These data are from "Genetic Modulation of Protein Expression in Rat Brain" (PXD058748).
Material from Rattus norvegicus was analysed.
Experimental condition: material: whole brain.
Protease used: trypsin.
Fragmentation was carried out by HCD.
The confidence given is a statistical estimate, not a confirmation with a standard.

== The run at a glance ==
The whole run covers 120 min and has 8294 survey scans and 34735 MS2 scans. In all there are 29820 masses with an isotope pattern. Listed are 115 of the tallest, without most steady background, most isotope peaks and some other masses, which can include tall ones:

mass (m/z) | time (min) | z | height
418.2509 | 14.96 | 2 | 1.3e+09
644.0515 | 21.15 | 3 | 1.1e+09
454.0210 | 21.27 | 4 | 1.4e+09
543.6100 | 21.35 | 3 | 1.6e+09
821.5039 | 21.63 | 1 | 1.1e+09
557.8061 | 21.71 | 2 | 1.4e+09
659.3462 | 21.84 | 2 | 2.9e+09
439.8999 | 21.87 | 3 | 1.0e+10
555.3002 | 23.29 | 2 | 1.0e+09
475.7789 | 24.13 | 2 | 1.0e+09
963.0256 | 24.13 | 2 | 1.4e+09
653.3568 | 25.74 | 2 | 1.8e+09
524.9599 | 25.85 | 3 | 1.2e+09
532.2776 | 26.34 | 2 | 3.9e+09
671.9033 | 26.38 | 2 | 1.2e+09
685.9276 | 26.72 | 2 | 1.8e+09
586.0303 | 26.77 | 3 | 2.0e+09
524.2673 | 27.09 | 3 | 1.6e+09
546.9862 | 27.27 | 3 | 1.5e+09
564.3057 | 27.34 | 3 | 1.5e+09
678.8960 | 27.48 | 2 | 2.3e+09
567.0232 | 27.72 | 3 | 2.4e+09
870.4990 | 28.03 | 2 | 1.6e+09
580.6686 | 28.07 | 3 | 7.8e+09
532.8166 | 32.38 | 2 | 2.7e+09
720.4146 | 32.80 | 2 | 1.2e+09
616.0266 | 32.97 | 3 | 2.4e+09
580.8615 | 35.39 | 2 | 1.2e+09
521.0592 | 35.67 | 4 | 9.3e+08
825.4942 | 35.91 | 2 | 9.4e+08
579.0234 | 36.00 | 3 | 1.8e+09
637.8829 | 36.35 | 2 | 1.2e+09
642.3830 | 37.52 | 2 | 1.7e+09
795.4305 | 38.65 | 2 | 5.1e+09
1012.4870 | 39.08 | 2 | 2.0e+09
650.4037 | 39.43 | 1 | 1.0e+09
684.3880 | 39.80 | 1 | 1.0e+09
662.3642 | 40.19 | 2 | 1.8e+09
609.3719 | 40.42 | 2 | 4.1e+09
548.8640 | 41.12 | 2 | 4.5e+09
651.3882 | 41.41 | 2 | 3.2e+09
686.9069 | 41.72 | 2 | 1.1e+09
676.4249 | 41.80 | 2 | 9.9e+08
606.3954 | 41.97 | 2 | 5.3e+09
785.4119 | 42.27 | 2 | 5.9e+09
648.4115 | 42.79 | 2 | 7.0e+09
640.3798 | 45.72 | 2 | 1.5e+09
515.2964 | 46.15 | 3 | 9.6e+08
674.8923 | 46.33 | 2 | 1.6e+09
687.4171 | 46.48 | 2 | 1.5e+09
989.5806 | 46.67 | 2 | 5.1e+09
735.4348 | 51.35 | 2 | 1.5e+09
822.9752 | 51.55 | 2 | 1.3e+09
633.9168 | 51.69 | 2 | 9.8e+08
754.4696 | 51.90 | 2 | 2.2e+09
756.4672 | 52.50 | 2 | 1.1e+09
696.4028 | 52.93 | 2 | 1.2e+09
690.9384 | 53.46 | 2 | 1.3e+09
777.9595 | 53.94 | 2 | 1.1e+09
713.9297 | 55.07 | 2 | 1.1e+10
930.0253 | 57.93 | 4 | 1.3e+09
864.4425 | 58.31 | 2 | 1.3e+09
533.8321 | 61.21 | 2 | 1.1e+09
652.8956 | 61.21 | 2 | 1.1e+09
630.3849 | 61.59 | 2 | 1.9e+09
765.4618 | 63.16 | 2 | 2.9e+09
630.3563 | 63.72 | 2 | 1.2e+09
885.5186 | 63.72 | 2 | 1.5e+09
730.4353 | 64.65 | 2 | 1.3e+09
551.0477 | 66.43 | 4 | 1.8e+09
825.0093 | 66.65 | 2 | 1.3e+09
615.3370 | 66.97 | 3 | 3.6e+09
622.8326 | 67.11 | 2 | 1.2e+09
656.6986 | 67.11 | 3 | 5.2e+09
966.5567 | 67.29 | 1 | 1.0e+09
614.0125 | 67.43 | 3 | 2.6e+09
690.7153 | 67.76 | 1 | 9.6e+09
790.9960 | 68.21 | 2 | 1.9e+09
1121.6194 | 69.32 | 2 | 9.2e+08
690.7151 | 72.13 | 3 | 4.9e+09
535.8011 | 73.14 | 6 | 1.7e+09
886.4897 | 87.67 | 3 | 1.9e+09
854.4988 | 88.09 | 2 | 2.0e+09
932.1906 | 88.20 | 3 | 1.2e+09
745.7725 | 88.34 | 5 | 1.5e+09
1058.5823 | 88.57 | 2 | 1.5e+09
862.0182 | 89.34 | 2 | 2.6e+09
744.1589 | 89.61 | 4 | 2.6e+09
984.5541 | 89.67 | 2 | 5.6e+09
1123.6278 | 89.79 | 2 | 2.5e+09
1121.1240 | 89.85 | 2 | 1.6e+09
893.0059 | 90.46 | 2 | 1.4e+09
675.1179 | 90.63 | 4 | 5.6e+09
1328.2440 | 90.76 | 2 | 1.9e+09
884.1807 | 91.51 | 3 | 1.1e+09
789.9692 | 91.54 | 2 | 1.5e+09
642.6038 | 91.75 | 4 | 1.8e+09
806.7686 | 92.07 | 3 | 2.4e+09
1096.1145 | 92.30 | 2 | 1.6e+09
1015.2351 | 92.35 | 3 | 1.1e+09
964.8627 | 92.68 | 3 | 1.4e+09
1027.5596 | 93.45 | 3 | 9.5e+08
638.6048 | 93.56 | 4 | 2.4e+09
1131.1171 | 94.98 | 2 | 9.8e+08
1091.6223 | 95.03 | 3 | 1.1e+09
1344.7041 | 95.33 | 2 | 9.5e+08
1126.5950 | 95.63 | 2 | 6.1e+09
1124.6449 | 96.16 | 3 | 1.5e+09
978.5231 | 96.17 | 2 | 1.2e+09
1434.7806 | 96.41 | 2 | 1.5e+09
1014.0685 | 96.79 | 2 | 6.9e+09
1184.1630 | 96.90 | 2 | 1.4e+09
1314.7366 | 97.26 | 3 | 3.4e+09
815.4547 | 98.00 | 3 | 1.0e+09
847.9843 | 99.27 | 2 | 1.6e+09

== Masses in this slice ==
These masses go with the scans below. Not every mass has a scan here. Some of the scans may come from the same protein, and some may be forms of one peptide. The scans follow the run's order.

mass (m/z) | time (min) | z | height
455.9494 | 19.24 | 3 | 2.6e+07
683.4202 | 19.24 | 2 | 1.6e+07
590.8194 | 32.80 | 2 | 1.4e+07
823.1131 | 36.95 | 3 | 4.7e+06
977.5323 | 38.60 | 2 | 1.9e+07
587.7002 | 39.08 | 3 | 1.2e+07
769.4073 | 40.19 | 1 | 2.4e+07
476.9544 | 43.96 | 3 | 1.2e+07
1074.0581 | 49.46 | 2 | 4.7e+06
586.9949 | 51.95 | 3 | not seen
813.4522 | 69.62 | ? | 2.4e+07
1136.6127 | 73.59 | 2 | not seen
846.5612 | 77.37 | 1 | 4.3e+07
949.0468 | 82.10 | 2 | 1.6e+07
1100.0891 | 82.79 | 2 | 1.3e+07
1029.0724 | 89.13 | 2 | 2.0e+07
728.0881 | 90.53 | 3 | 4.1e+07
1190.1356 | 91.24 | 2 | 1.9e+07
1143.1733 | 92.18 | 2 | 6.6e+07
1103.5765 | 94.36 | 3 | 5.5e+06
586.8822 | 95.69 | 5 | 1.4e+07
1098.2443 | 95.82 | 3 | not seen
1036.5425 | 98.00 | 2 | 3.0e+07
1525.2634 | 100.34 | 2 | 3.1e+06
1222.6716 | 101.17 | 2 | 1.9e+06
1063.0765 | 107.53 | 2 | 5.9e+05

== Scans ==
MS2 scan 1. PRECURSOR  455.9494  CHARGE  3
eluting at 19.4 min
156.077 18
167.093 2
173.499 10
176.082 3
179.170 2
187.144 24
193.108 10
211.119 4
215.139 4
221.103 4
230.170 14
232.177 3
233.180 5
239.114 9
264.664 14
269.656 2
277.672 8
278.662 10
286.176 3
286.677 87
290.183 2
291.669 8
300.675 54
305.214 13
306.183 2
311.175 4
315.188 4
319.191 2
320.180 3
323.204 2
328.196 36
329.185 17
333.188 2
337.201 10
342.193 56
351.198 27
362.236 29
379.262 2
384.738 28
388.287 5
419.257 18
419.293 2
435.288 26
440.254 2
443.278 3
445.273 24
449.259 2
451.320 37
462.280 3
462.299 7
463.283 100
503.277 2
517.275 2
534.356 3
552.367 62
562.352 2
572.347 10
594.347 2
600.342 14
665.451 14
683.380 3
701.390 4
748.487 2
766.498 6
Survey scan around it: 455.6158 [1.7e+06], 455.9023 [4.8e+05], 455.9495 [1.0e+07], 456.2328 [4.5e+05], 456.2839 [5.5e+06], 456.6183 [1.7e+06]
Assignments: y1 (451.320); y2 (552.367); y3 (665.451); y4 (766.498); b1 (362.236); b2 (463.283); b3 (600.342); b3^2+ (300.675); b4 (701.390); b4^2+ (351.198); y2-18 (534.356); y4-18 (748.487); y5-18^2+ (443.278); b2-18 (445.273); b3-18^2+ (291.669); b4-18 (683.380); b4-18^2+ (342.193); b6-18^2+ (449.259); a2 (435.288); a3 (572.347); int. TL-28 (187.144); int. TH-28 (211.119); int. TL (215.139); int. TH-18 (221.103); int. TH (239.114); whole tag (305.214)
Rank 1: [TMTpro]-GTHTLTK[TMTpro]
P(correct): 99%
Alternative assignments: none in contention

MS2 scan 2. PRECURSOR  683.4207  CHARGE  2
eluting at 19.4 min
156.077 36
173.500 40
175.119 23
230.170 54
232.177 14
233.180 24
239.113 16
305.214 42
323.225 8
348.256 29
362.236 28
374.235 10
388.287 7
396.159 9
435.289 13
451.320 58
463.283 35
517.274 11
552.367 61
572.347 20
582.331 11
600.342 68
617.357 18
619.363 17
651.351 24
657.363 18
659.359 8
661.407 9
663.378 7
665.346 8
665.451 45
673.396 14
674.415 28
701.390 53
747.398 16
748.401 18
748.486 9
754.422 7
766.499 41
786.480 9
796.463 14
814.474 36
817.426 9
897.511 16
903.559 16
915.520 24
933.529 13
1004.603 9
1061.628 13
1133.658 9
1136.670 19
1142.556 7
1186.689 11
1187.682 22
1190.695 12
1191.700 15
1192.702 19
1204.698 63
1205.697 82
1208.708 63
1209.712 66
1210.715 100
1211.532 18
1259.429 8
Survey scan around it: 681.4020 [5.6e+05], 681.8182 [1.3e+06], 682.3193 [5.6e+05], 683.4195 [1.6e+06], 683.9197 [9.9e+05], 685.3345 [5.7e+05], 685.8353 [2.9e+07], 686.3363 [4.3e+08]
The same neutral mass as scan 1, in a different charge state and at about the same time. Recurring here: that scan's b1, b2, b3, b4, y1, y2, y3 and y4.
Assignments: y1 (451.320); y2 (552.367); y3 (665.451); y4 (766.499); y5 (903.559); y6 (1004.603); b1 (362.236); b2 (463.283); b3 (600.342); b4 (701.390); b5 (814.474); b6 (915.520); y4-18 (748.486); b3-18 (582.331); b5-18 (796.463); b6-18 (897.511); a2 (435.289); a3 (572.347); a4 (673.396); a5 (786.480); prec-18^2+ (674.415); whole tag (305.214)
Rank 1: [TMTpro]-GTHTLTK[TMTpro]
P(correct): 99%
Alternative assignments: none in contention

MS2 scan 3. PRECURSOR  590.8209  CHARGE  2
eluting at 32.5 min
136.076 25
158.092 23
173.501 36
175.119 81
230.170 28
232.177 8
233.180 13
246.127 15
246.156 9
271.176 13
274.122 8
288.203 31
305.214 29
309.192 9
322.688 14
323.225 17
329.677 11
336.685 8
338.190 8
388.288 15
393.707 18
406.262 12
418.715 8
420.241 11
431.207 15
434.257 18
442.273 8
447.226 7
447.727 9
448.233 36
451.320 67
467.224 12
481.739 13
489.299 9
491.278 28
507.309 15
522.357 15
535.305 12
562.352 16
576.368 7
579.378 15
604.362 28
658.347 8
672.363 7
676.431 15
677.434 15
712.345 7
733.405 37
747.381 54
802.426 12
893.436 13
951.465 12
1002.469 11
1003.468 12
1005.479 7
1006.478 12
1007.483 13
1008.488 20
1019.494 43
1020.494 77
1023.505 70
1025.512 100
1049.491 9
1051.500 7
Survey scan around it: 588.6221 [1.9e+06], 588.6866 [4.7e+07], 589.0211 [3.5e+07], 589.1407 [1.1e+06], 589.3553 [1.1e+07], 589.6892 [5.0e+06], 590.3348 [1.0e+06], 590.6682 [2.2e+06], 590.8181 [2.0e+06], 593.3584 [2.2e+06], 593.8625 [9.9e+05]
Assignments: y1 (175.119); y2 (288.203); y3 (448.233); y6 (747.381); b1 (434.257); b2 (491.278); b3 (604.362); b4 (733.405); b5 (893.436); y1-17 (158.092); y2-17 (271.176); y3-17 (431.207); a1 (406.262); a3 (576.368); whole tag (305.214)
Rank 1: [TMTpro]-EGLEC[Carbamidomethyl]LR
P(correct): 99%
Alternative assignments: none in contention

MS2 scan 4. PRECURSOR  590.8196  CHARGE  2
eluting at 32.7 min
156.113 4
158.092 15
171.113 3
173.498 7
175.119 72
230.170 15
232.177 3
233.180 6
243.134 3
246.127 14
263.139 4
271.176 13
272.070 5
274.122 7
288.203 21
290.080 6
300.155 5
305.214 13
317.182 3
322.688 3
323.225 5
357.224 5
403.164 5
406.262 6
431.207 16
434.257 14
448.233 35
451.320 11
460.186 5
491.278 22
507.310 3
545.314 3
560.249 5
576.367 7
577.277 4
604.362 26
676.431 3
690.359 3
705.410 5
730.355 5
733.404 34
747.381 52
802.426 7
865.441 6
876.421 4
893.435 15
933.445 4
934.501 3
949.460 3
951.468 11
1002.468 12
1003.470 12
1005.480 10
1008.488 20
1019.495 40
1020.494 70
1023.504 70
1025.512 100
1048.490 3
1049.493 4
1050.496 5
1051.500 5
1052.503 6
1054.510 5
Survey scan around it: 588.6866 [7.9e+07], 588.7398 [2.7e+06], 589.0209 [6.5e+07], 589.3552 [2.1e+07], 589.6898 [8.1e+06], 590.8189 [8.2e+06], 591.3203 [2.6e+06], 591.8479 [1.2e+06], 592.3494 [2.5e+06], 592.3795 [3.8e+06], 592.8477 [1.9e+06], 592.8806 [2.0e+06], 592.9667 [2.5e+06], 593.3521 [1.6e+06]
Same precursor as scan 3 and at about the same time. The peaks in common include scan 3's b2, b3, b4, b5, y1, y2, y3 and y6.
Assignments: y1 (175.119); y2 (288.203); y3 (448.233); y4 (577.277); y5 (690.359); y6 (747.381); b1 (434.257); b2 (491.278); b3 (604.362); b4 (733.404); b5 (893.435); y1-17 (158.092); y2-17 (271.176); y3-17 (431.207); y4-17 (560.249); y6-17 (730.355); a1 (406.262); a3 (576.367); a4 (705.410); a5 (865.441); int. GL (171.113); int. LE (243.134); int. C[Carbamidomethyl]L-28 (246.127); int. EC[Carbamidomethyl]-18 (272.070); int. C[Carbamidomethyl]L (274.122); int. EC[Carbamidomethyl] (290.080); int. GLE (300.155); int. LEC[Carbamidomethyl] (403.164); int. GLEC[Carbamidomethyl] (460.186); whole tag (305.214)
Rank 1: [TMTpro]-EGLEC[Carbamidomethyl]LR
P(correct): 99%
Alternative assignments: none in contention

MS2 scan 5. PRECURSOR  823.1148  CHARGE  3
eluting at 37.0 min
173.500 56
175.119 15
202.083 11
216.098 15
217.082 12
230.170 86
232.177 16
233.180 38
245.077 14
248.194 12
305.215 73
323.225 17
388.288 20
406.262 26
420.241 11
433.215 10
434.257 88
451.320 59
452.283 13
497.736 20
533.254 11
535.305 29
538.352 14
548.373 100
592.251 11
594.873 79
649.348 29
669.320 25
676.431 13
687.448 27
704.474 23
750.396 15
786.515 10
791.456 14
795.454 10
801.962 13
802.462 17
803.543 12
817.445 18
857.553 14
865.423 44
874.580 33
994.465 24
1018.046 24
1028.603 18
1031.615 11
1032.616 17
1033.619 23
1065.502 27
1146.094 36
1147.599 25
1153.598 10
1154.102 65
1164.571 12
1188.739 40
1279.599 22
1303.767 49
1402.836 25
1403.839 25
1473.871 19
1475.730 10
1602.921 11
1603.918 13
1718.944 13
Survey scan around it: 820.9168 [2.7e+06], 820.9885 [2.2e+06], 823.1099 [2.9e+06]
Assignments: y1 (451.320); y2 (548.373); y3 (704.474); y4 (803.543); y5 (874.580); y8 (1188.739); y8^2+ (594.873); y9 (1303.767); y10 (1402.836); y11 (1473.871); y12 (1602.921); y12^2+ (801.962); b1 (434.257); b2 (535.305); b3 (649.348); b4 (750.396); b5 (865.423); b6 (994.465); b7 (1065.502); b8 (1164.571); b9 (1279.599); y3-17 (687.448); y4-17 (786.515); y5-17 (857.553); a1 (406.262); prec-17^3+ (817.445); int. SN (202.083); int. TN (216.098); int. TD (217.082); int. DE (245.077); whole tag (305.215); y12^2+ 13C (802.462); y10 13C (1403.839); y12 13C (1603.918)
Rank 1: [TMTpro]-ETNTDEAVDSNIAVRPK[TMTpro]
P(correct): 99%
Alternative assignments: none in contention

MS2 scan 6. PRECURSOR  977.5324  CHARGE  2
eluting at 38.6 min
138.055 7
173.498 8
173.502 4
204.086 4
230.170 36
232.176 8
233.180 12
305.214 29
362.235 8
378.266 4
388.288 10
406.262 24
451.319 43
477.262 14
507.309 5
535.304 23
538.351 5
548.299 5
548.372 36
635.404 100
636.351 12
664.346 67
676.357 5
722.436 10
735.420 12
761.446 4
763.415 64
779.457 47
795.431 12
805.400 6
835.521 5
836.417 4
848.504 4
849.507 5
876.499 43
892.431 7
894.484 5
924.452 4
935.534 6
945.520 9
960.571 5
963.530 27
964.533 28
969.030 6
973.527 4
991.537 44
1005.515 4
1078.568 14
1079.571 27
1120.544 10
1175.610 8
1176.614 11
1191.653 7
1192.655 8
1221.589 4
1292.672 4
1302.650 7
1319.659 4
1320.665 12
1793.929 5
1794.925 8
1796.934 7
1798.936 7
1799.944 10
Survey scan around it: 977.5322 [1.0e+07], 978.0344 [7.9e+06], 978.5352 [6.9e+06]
Assignments: y1 (451.319); y2 (538.351); y3 (635.404); y4 (722.436); y5 (779.457); y6 (894.484); y7 (991.537); y8 (1078.568); y9 (1191.653); b1 (406.262); b2 (535.304); b3 (664.346); b4 (763.415); b5 (876.499); b6 (963.530); b8 (1175.610); b10 (1319.659); y5-18 (761.446); y7-18 (973.527); b6-18 (945.520); a1 (378.266); a2 (507.309); a3 (636.351); a4 (735.420); a5 (848.504); a6 (935.534); prec-17^2+ (969.030); whole tag (305.214); b6 13C (964.533); b8 13C (1176.614); y9 13C (1192.655)
Rank 1: [TMTpro]-TEEVLSPDGSPSK[TMTpro]
P(correct): 99%
Alternative assignments: none in contention

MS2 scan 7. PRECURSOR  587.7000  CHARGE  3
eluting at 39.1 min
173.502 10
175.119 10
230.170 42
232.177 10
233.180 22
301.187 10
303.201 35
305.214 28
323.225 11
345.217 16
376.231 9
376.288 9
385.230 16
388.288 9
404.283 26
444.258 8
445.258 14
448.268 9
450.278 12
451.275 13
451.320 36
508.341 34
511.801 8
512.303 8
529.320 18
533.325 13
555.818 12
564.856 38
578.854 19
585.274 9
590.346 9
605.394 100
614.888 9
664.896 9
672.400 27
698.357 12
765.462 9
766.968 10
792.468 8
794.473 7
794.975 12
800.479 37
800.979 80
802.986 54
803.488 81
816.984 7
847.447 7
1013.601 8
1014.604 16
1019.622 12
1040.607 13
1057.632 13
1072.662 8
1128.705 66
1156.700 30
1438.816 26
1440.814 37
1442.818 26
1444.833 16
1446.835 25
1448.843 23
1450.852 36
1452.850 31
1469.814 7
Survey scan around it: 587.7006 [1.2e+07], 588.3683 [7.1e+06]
Assignments: y1 (451.320); y2 (508.341); y3 (605.394); y3^2+ (303.201); y8 (1072.662); y9^2+ (614.888); b1 (404.283); b2 (533.325); b3^2+ (345.217); b7 (1057.632); b7^2+ (529.320); b8 (1156.700); b8^2+ (578.854); b3-17 (672.400); b4-17^2+ (385.230); b7-17 (1040.607); a1 (376.288); a8 (1128.705); whole tag (305.214)
Rank 1: [TMTpro]-VERPLTGVPGK[TMTpro]
P(correct): 99%
Alternative assignments: none in contention

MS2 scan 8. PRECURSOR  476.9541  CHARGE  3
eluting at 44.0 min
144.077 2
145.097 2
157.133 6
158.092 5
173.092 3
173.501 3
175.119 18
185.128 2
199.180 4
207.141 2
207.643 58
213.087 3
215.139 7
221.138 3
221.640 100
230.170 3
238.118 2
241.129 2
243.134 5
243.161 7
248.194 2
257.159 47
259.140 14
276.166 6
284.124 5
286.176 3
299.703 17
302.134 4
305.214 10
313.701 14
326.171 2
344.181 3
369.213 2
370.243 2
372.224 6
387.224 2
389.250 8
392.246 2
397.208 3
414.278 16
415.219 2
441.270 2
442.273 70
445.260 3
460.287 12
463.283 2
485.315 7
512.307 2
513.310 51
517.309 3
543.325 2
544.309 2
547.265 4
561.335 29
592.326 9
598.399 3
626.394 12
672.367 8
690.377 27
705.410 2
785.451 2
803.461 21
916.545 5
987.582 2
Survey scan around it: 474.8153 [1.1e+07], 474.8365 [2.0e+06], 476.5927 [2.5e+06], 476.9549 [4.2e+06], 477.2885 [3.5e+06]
Assignments: y1 (175.119); y2 (276.166); y3 (389.250); y4 (460.287); y5 (561.335); y6 (690.377); y7 (803.461); y8 (916.545); y9 (987.582); b1 (442.273); b1^2+ (221.640); b2 (513.310); b2^2+ (257.159); b3 (626.394); b3^2+ (313.701); b4^2+ (370.243); y1-17 (158.092); y2-17 (259.140); y3-17 (372.224); y5-18 (543.325); y5-17 (544.309); y6-18 (672.367); y7-18 (785.451); a1 (414.278); a2 (485.315); a3 (598.399); int. TA-28 (145.097); int. AL-28 (157.133); int. TA (173.092); int. AL (185.128); int. LT (215.139); int. LE (243.134); int. ETA-18 (284.124); int. TAL (286.176); int. ETA (302.134); int. LET-18 (326.171); int. LET (344.181); int. TALT (387.224); int. LETA (415.219); whole tag (305.214)
Rank 1: [TMTpro]-HALLETALTR
P(correct): 99%
Alternative assignments: none in contention

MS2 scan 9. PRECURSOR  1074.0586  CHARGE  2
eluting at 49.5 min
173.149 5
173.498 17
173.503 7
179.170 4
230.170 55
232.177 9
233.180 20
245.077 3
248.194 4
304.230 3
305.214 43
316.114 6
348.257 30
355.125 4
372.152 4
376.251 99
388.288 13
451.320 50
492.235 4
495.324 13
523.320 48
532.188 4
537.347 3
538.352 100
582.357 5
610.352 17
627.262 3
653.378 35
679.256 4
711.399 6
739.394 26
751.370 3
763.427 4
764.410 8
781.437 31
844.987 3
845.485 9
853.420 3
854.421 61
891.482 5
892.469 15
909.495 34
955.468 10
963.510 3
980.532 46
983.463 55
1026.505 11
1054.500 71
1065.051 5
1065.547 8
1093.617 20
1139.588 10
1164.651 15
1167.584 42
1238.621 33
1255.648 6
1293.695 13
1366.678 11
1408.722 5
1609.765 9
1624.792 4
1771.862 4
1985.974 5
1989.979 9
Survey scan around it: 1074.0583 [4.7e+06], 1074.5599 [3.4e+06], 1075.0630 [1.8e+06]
Assignments: y1 (451.320); y2 (538.352); y3 (653.378); y4 (781.437); y5 (909.495); y6 (980.532); y7 (1093.617); y8 (1164.651); y9 (1293.695); y10 (1408.722); y12 (1624.792); y13 (1771.862); b1 (376.251); b2 (523.320); b3 (610.352); b4 (739.394); b5 (854.421); b6 (983.463); b7 (1054.500); b8 (1167.584); b9 (1238.621); b10 (1366.678); b12 (1609.765); y4-18 (763.427); y4-17 (764.410); y5-18 (891.482); y5-17 (892.469); y6-17 (963.510); a1 (348.257); a2 (495.324); a3 (582.357); a4 (711.399); a6 (955.468); a7 (1026.505); a8 (1139.588); prec-18^2+ (1065.051); prec-17^2+ (1065.547); int. ED (245.077); int. DEA (316.114); int. QQD (372.152); whole tag (305.214)
Rank 1: [TMTpro]-AFSEDEALAQQDSK[TMTpro]
P(correct): 99%
Alternative assignments: none in contention

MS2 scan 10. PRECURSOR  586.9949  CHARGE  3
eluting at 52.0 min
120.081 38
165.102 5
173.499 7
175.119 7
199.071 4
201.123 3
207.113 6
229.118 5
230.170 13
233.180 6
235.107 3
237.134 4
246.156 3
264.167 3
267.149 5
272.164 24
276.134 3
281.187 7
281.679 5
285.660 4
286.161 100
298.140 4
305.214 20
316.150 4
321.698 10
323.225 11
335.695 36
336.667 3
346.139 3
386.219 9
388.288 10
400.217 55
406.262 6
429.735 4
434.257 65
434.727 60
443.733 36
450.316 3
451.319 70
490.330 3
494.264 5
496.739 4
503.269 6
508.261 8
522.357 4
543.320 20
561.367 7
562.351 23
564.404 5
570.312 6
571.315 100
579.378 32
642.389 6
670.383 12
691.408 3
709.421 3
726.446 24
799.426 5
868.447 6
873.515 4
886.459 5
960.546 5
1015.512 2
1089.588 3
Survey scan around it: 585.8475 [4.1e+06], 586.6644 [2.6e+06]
Assignments: y1 (451.319); y2 (579.378); y3 (726.446); y4 (873.515); y5 (960.546); y6 (1089.588); b1 (434.257); b2 (571.315); b2^2+ (286.161); b3 (670.383); b3^2+ (335.695); b4 (799.426); b4^2+ (400.217); b5 (886.459); b5^2+ (443.733); y2-18 (561.367); y2-17 (562.351); y2-17^2+ (281.679); y3-17 (709.421); b5-18 (868.447); b5-18^2+ (434.727); b6-18 (1015.512); b6-18^2+ (508.261); a1 (406.262); a2 (543.320); a3 (642.389); int. VE-28 (201.123); int. SF-28 (207.113); int. VE (229.118); int. SF (235.107); int. HV (237.134); int. FQ (276.134); int. VES-18 (298.140); int. VES (316.150); imm F (120.081); whole tag (305.214)
Rank 1: [TMTpro]-EHVESFFQK[TMTpro]
P(correct): 99%
Alternative assignments: none in contention

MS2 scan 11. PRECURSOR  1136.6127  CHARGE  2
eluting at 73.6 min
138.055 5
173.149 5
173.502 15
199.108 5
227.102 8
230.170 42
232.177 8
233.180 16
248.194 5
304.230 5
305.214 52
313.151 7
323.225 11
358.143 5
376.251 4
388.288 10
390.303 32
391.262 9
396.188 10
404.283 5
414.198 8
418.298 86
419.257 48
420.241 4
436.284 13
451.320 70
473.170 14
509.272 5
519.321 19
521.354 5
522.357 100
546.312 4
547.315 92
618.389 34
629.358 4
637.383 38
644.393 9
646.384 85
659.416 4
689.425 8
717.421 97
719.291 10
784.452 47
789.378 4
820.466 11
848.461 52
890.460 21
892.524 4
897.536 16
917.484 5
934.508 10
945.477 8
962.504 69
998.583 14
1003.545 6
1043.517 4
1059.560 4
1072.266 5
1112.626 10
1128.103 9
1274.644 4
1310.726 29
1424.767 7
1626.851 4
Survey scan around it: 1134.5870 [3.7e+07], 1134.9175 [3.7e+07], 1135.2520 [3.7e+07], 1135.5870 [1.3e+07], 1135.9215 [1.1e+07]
Assignments: y1 (451.320); y2 (522.357); y3 (637.383); y4 (784.452); y5 (897.536); y6 (998.583); y7 (1112.626); y9 (1310.726); y10 (1424.767); y12 (1626.851); b1 (419.257); b2 (547.315); b3 (646.384); b4 (717.421); b5 (848.461); b6 (962.504); b7 (1059.560); b9 (1274.644); b3-17 (629.358); b6-17 (945.477); a1 (391.262); a2 (519.321); a3 (618.389); a4 (689.425); a5 (820.466); a6 (934.508); prec-17^2+ (1128.103); int. PT (199.108); int. NPT (313.151); int. PTNT (414.198); whole tag (305.214)
Rank 1: [TMTpro]-NQVAMNPTNTIFDAK[TMTpro]
P(correct): 99%
Alternative assignments: none in contention

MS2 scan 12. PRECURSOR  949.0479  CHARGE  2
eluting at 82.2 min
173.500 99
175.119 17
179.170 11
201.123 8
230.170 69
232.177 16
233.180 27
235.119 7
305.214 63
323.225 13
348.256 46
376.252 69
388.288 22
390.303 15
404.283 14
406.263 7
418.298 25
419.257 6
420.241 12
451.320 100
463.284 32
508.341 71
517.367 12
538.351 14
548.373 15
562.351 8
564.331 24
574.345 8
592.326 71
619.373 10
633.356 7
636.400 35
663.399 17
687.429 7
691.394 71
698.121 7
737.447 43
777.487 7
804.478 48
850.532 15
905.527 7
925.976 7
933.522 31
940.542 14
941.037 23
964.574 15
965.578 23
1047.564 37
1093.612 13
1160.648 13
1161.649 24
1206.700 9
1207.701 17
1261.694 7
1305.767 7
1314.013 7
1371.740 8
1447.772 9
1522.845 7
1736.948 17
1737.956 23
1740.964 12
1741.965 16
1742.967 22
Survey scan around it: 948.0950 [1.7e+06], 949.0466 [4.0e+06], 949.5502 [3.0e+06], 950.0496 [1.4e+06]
Assignments: y1 (451.320); y2 (508.341); y3 (636.400); y4 (737.447); y5 (850.532); y6 (964.574); y7 (1093.612); y8 (1206.700); y9 (1305.767); b1 (376.252); b2 (463.284); b3 (592.326); b4 (691.394); b5 (804.478); b6 (933.522); b7 (1047.564); b8 (1160.648); b9 (1261.694); y3-17 (619.373); b10-18 (1371.740); a1 (348.256); a3 (564.331); a4 (663.399); a6 (905.527); prec-17^2+ (940.542); whole tag (305.214); prec-17^2+ 13C (941.037)
Rank 1: [TMTpro]-ASEVLENLTQGK[TMTpro]
P(correct): 99%
Alternative assignments: none in contention

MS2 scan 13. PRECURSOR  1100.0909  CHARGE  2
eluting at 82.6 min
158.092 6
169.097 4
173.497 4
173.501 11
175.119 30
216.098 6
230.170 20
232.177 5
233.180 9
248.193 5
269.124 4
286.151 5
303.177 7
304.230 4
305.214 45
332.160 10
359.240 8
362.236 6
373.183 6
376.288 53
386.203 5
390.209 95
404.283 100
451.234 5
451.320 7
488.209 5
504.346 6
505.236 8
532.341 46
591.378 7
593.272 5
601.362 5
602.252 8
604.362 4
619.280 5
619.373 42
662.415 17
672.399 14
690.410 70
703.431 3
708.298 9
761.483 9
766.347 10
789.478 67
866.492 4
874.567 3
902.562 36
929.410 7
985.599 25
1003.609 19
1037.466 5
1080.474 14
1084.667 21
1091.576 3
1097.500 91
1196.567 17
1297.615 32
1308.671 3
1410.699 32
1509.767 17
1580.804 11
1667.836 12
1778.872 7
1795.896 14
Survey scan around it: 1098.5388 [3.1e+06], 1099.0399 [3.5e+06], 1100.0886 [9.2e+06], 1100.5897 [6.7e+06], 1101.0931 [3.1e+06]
Assignments: y1 (175.119); y2 (303.177); y3 (390.209); y4 (505.236); y5 (619.280); y6 (766.347); y7 (929.410); y9 (1097.500); y10 (1196.567); y11 (1297.615); y12 (1410.699); y13 (1509.767); y14 (1580.804); y15 (1667.836); y16 (1795.896); b1 (404.283); b2 (532.341); b3 (619.373); b4 (690.410); b5 (789.478); b6 (902.562); b7 (1003.609); y1-17 (158.092); y2-17 (286.151); y3-17 (373.183); y4-17 (488.209); y5-17 (602.252); y9-17 (1080.474); y16-17 (1778.872); b3-18 (601.362); b4-18 (672.399); b7-18 (985.599); b8-18 (1084.667); a1 (376.288); a2 (504.346); a3 (591.378); a4 (662.415); a5 (761.483); a6 (874.567); prec-17^2+ (1091.576); int. PA (169.097); int. QS (216.098); int. PAY (332.160); int. QSAV (386.203); int. PAYFN (593.272); int. PAYFND (708.298); whole tag (305.214)
Rank 1: [TMTpro]-VQSAVITVPAYFNDSQR
P(correct): 99%
Alternative assignments: none in contention

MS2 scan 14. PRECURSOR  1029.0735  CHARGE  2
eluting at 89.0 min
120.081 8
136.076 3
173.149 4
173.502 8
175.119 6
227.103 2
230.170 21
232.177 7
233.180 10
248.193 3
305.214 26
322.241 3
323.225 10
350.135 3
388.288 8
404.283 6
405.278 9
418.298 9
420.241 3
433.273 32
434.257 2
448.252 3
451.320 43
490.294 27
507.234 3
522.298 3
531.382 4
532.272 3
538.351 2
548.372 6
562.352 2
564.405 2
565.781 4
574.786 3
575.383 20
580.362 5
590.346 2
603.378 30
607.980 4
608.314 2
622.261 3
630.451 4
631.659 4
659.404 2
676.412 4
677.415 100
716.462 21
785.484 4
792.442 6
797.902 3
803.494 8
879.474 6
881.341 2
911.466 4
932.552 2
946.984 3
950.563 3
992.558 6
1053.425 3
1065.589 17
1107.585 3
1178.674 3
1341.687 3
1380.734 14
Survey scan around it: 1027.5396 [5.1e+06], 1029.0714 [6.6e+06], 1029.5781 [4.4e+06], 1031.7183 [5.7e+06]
Assignments: y1 (451.320); y2 (580.362); y3 (677.415); y4 (792.442); y5 (879.474); y6 (992.558); y7 (1107.585); y9 (1341.687); b1 (433.273); b2 (490.294); b3 (603.378); b4 (716.462); b5 (803.494); b6 (950.563); b7 (1065.589); b8 (1178.674); b10 (1380.734); y2-18 (562.352); y3-18 (659.404); b5-18 (785.484); b6-18 (932.552); a1 (405.278); a3 (575.383); int. PE (227.103); int. SFD (350.135); imm F (120.081); whole tag (305.214)
Rank 1: [TMTpro]-QGILSFDLSDPEK[TMTpro]
P(correct): 99%
Alternative assignments: none in contention

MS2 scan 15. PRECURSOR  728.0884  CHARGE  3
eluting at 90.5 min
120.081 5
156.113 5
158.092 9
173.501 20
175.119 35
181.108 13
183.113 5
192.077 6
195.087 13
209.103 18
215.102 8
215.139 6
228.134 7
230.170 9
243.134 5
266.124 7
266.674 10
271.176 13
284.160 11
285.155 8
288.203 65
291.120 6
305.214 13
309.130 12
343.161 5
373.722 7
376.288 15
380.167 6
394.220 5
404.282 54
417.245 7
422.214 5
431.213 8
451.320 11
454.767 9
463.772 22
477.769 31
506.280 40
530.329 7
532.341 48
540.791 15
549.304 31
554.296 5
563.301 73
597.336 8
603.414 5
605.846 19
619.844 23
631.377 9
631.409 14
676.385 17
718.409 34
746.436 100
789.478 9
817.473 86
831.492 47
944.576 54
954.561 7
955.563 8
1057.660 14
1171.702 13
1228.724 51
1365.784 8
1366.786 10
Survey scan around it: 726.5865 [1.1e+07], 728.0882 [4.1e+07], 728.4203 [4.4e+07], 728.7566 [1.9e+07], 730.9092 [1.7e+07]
Assignments: y1 (175.119); y2 (288.203); y3 (417.245); y4 (530.329); y5 (631.377); y6 (718.409); y7 (831.492); y8 (944.576); y9 (1057.660); y10 (1171.702); y11 (1228.724); y12 (1365.784); b1 (404.282); b2 (532.341); b3 (631.409); b4 (746.436); b5 (817.473); b6^2+ (477.769); b7^2+ (506.280); b8^2+ (563.301); b9^2+ (619.844); b10^2+ (676.385); y1-17 (158.092); y2-17 (271.176); b8-18^2+ (554.296); a1 (376.288); a3 (603.414); a5 (789.478); int. AH-28 (181.108); int. HG (195.087); int. AH (209.103); int. VD (215.102); int. TL (215.139); int. QV (228.134); int. LE (243.134); int. AHG (266.124); int. GNI (285.155); int. HGN (309.130); int. QVD (343.161); int. AHGN (380.167); int. HGNI (422.214); int. STLE (431.213); whole tag (305.214); y12 13C (1366.786)
Rank 1: [TMTpro]-VQVDAHGNILLSTLEIR
P(correct): 99%
Alternative assignments: none in contention

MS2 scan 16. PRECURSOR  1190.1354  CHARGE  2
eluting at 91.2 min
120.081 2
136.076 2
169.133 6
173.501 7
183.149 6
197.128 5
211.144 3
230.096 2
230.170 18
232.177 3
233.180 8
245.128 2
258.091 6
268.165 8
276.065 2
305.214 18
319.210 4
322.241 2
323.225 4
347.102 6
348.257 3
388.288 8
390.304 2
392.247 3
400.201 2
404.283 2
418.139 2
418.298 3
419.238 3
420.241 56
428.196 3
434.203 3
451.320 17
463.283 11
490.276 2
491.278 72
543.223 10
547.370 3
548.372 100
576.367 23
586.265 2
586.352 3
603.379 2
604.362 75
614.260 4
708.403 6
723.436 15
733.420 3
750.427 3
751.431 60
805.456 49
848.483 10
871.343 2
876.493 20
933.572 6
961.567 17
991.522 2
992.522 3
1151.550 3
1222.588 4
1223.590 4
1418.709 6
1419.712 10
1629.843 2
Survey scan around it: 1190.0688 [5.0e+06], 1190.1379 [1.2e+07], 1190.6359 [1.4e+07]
Assignments: y1 (451.320); y2 (548.372); y3 (708.403); y4 (805.456); y5 (876.493); y6 (991.522); y7 (1151.550); y8 (1222.588); y10 (1418.709); b1 (420.241); b2 (491.278); b3 (604.362); b4 (751.431); b5 (848.483); b6 (961.567); b3-18 (586.352); b4-18 (733.420); a1 (392.247); a2 (463.283); a3 (576.367); a4 (723.436); a6 (933.572); int. PV-28 (169.133); int. PI-28 (183.149); int. PV (197.128); int. PI (211.144); int. PC[Carbamidomethyl]-28 (230.096); int. FP (245.128); int. PC[Carbamidomethyl] (258.091); int. PVA (268.165); int. C[Carbamidomethyl]D (276.065); int. AC[Carbamidomethyl]D (347.102); int. AC[Carbamidomethyl]DA (418.139); int. PVAC[Carbamidomethyl] (428.196); int. PVAC[Carbamidomethyl]D (543.223); int. PVAC[Carbamidomethyl]DA (614.260); imm F (120.081); whole tag (305.214); y6 13C (992.522); y8 13C (1223.590); y10 13C (1419.712)
Rank 1: [TMTpro]-DAIFPIPVAC[Carbamidomethyl]DAPC[Carbamidomethyl]PK[TMTpro]
P(correct): 99%
Alternative assignments: none in contention

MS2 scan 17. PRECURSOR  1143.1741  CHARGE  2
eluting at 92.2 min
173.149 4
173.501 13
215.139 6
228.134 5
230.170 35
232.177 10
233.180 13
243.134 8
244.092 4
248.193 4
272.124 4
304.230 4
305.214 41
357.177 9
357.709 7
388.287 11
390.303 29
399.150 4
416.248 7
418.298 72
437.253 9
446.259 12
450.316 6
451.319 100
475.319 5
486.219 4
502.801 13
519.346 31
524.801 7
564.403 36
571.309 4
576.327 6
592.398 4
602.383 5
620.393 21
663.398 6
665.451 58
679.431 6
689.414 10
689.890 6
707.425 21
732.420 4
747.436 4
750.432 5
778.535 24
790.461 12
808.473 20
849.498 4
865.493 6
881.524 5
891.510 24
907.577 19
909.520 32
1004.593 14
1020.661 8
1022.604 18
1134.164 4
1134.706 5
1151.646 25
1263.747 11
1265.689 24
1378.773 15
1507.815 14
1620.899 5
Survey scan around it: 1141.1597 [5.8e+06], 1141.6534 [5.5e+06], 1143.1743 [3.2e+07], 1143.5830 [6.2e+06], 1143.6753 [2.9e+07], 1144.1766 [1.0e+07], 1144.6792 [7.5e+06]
Assignments: y1 (451.319); y2 (564.403); y3 (665.451); y4 (778.535); y5 (907.577); y6 (1020.661); y7 (1134.706); y8 (1263.747); b1 (418.298); b2 (519.346); b3 (620.393); b4 (707.425); b5 (808.473); b6 (909.520); b7 (1022.604); b8 (1151.646); b9 (1265.689); b10 (1378.773); b11 (1507.815); b12 (1620.899); b3-18 (602.383); b4-18 (689.414); b5-18 (790.461); b6-18 (891.510); b7-18 (1004.593); a1 (390.303); a3 (592.398); a4 (679.431); a6 (881.524); prec-18^2+ (1134.164); int. TI (215.139); int. NI (228.134); int. IE (243.134); int. EN (244.092); int. IEN (357.177); int. ENIE (486.219); whole tag (305.214)
Rank 1: [TMTpro]-LTTSTTIENIEITIK[TMTpro]
P(correct): 99%
Alternative assignments: none in contention

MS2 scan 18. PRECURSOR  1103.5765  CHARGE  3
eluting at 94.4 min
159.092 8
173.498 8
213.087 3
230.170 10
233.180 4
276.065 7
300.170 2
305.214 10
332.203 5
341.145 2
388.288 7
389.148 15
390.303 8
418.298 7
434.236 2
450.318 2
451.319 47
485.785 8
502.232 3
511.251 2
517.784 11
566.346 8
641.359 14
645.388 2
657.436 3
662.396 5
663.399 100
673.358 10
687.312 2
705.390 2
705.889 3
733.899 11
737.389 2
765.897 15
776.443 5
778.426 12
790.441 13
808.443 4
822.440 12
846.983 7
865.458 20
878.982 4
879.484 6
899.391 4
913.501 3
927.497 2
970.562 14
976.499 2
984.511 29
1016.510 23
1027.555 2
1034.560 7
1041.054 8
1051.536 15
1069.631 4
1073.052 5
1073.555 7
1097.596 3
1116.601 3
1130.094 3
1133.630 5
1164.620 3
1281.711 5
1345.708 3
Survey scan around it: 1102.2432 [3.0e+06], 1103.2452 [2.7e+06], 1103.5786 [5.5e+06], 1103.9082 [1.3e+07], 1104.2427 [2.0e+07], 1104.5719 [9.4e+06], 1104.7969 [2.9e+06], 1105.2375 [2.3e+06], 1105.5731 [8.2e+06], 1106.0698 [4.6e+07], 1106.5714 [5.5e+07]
Assignments: y1 (451.319); y2 (566.346); y3 (663.399); y3^2+ (332.203); y4 (778.426); y5 (865.458); y6 (1051.536); y7 (1164.620); b1 (418.298); b6 (1034.560); b6^2+ (517.784); b7 (1133.630); b9 (1345.708); b9^2+ (673.358); b10^2+ (737.389); b11^2+ (765.897); b12^2+ (822.440); b13^2+ (878.982); b15^2+ (1016.510); b16^2+ (1073.052); y3-18 (645.388); b3-64 (657.436); b6-64 (970.562); b7-64 (1069.631); b7-17 (1116.601); b9-64 (1281.711); a1 (390.303); int. PD (213.087); int. C[Carbamidomethyl]D (276.065); int. LW (300.170); int. PDQ (341.145); int. LC[Carbamidomethyl]D (389.148); int. LLC[Carbamidomethyl]D (502.232); int. PDQGL (511.251); imm W (159.092); whole tag (305.214); b13^2+ 13C (879.484); b16^2+ 13C (1073.555)
Rank 1: [TMTpro]-IM[Oxidation]RPTDVPDQGLLC[Carbamidomethyl]DLLWSDPDK[TMTpro]
P(correct): 99%
Alternative assignments: none in contention

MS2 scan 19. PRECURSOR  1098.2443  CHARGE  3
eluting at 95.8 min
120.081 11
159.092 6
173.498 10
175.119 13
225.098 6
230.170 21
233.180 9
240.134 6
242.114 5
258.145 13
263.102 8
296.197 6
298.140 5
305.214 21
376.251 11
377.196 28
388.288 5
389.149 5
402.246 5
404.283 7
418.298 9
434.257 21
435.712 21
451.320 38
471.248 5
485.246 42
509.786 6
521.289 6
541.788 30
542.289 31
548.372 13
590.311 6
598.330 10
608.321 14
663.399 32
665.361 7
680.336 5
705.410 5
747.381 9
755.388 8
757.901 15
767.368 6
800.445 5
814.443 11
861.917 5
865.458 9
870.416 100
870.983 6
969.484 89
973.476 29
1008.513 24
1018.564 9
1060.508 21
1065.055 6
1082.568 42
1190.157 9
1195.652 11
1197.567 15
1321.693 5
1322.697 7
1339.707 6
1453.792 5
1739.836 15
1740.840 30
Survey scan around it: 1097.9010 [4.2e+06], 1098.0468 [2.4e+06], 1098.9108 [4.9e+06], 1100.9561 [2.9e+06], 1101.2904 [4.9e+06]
Relative to scan 18, the neutral mass is about 16.00 Da lighter. The peaks in common include scan 18's b1, y1, y3 and y5. Moved by the same mass, divided by the ion's charge: that scan's b6 to 1018.564, b6^2+ to 509.786, b9^2+ to 665.361, b11^2+ to 757.901, b12^2+ to 814.443.
Assignments: y1 (451.320); y3 (663.399); y5 (865.458); b1 (418.298); b6 (1018.564); b6^2+ (509.786); b9^2+ (665.361); b11^2+ (757.901); b12^2+ (814.443); b13^2+ (870.983); b15^2+ (1008.513); b16^2+ (1065.055); imm W (159.092); whole tag (305.214)
Rank 1: [TMTpro]-IMRPTDVPDQGLLC[Carbamidomethyl]DLLWSDPDK[TMTpro]
P(correct): 98%
Alternative assignments: none in contention

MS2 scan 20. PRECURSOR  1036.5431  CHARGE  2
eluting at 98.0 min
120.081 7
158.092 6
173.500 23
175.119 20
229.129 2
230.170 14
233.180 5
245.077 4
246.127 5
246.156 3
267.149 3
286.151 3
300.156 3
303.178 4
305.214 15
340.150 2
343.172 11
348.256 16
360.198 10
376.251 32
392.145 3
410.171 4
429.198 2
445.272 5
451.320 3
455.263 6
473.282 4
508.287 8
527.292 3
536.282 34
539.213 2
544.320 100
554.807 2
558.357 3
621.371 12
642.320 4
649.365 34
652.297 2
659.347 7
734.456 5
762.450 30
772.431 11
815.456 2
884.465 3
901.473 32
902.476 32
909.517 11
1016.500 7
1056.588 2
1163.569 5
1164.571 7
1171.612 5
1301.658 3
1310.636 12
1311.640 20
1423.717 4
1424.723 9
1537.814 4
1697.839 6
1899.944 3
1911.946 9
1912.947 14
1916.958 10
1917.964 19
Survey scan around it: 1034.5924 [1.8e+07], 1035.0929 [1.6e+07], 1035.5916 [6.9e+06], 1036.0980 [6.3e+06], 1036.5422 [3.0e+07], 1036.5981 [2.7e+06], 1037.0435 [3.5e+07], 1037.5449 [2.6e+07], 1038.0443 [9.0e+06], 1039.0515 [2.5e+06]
Assignments: y1 (175.119); y2 (246.156); y3 (303.178); y4 (360.198); y5 (473.282); y6 (544.320); y7 (659.347); y8 (772.431); y9 (901.473); y10 (1016.500); y11 (1163.569); y12 (1310.636); y13 (1423.717); b1 (376.251); b2 (536.282); b3 (649.365); b4 (762.450); b5 (909.517); b6 (1056.588); b7 (1171.612); y1-17 (158.092); y2-17 (229.129); y3-17 (286.151); y4-17 (343.172); y6-17 (527.292); y7-17 (642.320); a1 (348.256); a2 (508.287); a3 (621.371); a4 (734.456); int. DE (245.077); int. IDA (300.156); int. FDE (392.145); int. FFD (410.171); int. EIDA (429.198); int. FFDE (539.213); imm F (120.081); whole tag (305.214); y9 13C (902.476); y11 13C (1164.571)
Rank 1: [TMTpro]-AC[Carbamidomethyl]LIFFDEIDAIGGAR
P(correct): 99%
Alternative assignments: none in contention

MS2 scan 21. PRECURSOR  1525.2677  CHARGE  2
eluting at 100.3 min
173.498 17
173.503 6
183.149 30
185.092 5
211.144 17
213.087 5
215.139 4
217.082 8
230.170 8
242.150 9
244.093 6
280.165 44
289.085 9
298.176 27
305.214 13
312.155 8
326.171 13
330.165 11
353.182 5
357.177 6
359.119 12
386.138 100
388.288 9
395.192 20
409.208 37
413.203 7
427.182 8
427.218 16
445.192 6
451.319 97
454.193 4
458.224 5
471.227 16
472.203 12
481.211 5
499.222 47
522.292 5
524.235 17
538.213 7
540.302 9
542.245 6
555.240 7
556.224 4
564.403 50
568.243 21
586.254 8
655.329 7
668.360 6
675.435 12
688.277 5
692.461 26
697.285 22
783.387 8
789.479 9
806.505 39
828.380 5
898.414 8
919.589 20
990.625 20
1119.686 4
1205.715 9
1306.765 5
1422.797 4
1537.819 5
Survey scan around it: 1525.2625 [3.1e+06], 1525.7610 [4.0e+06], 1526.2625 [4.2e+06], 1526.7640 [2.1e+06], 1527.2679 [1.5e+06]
Assignments: y1 (451.319); y2 (564.403); y3 (692.461); y4 (806.505); y5 (919.589); y6 (990.625); y8 (1205.715); y9 (1306.765); b2 (289.085); b3 (386.138); b4 (499.222); b5 (586.254); b7 (828.380); y3-17 (675.435); y4-17 (789.479); b4-18 (481.211); b5-18 (568.243); b6-18 (697.285); a4 (471.227); int. PL-28 (183.149); int. DP-28 (185.092); int. PL (211.144); int. DP (213.087); int. LT (215.139); int. SE (217.082); int. LQ (242.150); int. QD (244.093); int. PLS-18 (280.165); int. PLS (298.176); int. LSE-18 (312.155); int. DPL (326.171); int. LSE (330.165); int. LQD (357.177); int. QDD (359.119); int. DPLS (413.203); int. PLSE (427.218); int. DDLT (445.192); int. SELQ (458.224); int. LQDD (472.203); int. PLSEL (540.302); int. PLSELQ (668.360); whole tag (305.214)
Rank 1: [Acetyl]-MDPLSELQDDLTLDDTSQALNQLK[TMTpro]
P(correct): 99%
Alternative assignments: none in contention

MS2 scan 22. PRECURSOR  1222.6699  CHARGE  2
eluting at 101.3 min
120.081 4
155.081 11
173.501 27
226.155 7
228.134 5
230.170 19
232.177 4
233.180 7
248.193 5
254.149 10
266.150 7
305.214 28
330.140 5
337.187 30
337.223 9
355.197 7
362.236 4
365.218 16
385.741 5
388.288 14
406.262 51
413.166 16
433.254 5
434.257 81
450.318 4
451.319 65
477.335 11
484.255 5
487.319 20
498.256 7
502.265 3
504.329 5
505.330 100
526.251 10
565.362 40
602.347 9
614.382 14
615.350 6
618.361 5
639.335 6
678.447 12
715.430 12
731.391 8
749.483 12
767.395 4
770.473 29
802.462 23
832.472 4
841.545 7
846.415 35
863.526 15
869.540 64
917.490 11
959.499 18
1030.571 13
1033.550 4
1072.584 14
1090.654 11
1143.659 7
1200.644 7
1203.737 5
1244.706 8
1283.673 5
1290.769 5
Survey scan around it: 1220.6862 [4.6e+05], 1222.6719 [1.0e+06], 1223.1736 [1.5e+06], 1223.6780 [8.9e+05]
Assignments: y1 (451.319); y2 (614.382); y3 (715.430); y4 (802.462); y5 (917.490); y6 (1030.571); y7 (1143.659); y8 (1244.706); b1 (434.257); b3 (602.347); b4 (731.391); b5 (846.415); b6 (959.499); b7 (1072.584); b8 (1200.644); b9-18 (1283.673); a1 (406.262); int. PAED (413.166); int. PAEDI (526.251); int. PAEDIL (639.335); whole tag (305.214)
Rank 1: [TMTpro]-EPAEDILQTLLDSTYK[TMTpro]
P(correct): 99%
Alternative assignments: none in contention

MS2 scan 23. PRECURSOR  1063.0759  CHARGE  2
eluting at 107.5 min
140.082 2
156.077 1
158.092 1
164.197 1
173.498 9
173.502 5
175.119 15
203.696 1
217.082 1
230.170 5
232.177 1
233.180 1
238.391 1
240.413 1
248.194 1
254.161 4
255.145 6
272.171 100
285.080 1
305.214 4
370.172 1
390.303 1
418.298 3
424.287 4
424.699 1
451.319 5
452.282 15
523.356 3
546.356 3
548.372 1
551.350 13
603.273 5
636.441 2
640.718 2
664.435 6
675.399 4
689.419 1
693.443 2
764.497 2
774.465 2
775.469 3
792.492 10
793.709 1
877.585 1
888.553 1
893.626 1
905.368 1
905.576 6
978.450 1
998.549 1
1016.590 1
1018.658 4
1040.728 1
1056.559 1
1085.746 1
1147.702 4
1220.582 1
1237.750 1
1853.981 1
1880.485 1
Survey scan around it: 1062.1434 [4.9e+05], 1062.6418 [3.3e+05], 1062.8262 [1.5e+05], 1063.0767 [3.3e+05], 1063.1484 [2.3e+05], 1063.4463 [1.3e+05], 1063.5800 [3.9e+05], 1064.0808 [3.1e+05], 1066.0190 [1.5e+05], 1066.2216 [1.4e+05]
Assignments: y1 (175.119); y2 (272.171); y5 (603.273); y8 (978.450); y10 (1220.582); b1 (452.282); b2 (551.350); b3 (664.435); b4 (792.492); b5 (905.576); b6 (1018.658); b7 (1147.702); b13 (1853.981); y1-17 (158.092); y2-18 (254.161); y2-17 (255.145); y3-17 (370.172); b4-17 (775.469); b5-17 (888.553); a1 (424.287); a2 (523.356); a3 (636.441); a4 (764.497); a5 (877.585); int. SE (217.082); whole tag (305.214)
Rank 1: [TMTpro]-FVLQLLELFDSEDPR
P(correct): 99%
Alternative assignments: none in contention
Likely co-fragmented peptide: [TMTpro]-LQEVIETLLSLEK[TMTpro], charge 2, m/z 1062.14; its peaks: y1 (451.319); b2 (546.356); b3 (675.399); y3 (693.443); b4 (774.465); b6 (1016.590)

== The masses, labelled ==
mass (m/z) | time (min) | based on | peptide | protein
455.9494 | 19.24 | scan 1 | [TMTpro]-GTHTLTK[TMTpro] | Cst3
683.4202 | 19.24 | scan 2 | [TMTpro]-GTHTLTK[TMTpro] | Cst3
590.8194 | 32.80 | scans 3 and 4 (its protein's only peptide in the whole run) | [TMTpro]-EGLEC[Carbamidomethyl]LR | Adcy2 (or a close relative) (rests on one peptide)
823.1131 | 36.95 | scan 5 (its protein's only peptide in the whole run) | [TMTpro]-ETNTDEAVDSNIAVRPK[TMTpro] | Wwc2 (rests on one peptide)
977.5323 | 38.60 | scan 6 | [TMTpro]-TEEVLSPDGSPSK[TMTpro] | Add3
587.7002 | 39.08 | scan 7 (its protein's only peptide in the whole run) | [TMTpro]-VERPLTGVPGK[TMTpro] | Cpne9 (rests on one peptide)
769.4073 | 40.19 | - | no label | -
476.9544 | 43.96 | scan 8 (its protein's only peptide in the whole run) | [TMTpro]-HALLETALTR | Sfxn5 (rests on one peptide)
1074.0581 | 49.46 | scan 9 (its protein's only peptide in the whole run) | [TMTpro]-AFSEDEALAQQDSK[TMTpro] | Arhgap39 (rests on one peptide)
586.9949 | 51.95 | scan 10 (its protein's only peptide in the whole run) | [TMTpro]-EHVESFFQK[TMTpro] | Kcnip2 (rests on one peptide)
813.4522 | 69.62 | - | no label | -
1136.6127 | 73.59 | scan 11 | [TMTpro]-NQVAMNPTNTIFDAK[TMTpro] | Hspa2
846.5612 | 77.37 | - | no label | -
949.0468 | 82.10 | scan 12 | [TMTpro]-ASEVLENLTQGK[TMTpro] | Trappc11
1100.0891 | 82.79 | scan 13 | [TMTpro]-VQSAVITVPAYFNDSQR | Hspa2
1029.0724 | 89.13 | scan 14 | [TMTpro]-QGILSFDLSDPEK[TMTpro] | Trappc11
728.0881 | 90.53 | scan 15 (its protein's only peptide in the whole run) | [TMTpro]-VQVDAHGNILLSTLEIR | Gabrb1 (rests on one peptide)
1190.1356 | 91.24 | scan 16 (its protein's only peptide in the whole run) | [TMTpro]-DAIFPIPVAC[Carbamidomethyl]DAPC[Carbamidomethyl]PK[TMTpro] | Thsd7a (rests on one peptide)
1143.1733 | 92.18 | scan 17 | [TMTpro]-LTTSTTIENIEITIK[TMTpro] | Add3
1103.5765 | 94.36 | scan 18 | [TMTpro]-IM[Oxidation]RPTDVPDQGLLC[Carbamidomethyl]DLLWSDPDK[TMTpro] | Ppp1ca (or a close relative)
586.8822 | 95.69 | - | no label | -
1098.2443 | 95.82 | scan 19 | [TMTpro]-IMRPTDVPDQGLLC[Carbamidomethyl]DLLWSDPDK[TMTpro] | Ppp1ca (or a close relative)
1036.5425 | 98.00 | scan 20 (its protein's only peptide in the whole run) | [TMTpro]-AC[Carbamidomethyl]LIFFDEIDAIGGAR | Psmc2 (rests on one peptide)
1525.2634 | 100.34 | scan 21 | [Acetyl]-MDPLSELQDDLTLDDTSQALNQLK[TMTpro] | Arhgap1
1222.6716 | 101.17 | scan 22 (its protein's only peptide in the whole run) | [TMTpro]-EPAEDILQTLLDSTYK[TMTpro] | Cyp51a1 (rests on one peptide)
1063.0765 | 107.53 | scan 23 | [TMTpro]-FVLQLLELFDSEDPR | Ppp2r5c

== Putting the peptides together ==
- Scans 6 and 17: 2 peptides of Gamma-adducin (Add3, Q62847). These scans cover residues 648-662 and 667-679 of its 705 residues.
- Scans 11 and 13: 2 peptides of Heat shock-related 70 kDa protein 2 (Hspa2, P14659). These scans cover residues 58-72 and 140-156 of its 633 residues.
- Scans 12 and 14: 2 peptides of Trafficking protein particle complex subunit 11 (Trappc11, D3ZHI8). These scans cover residues 399-411 and 645-656 of its 1193 residues.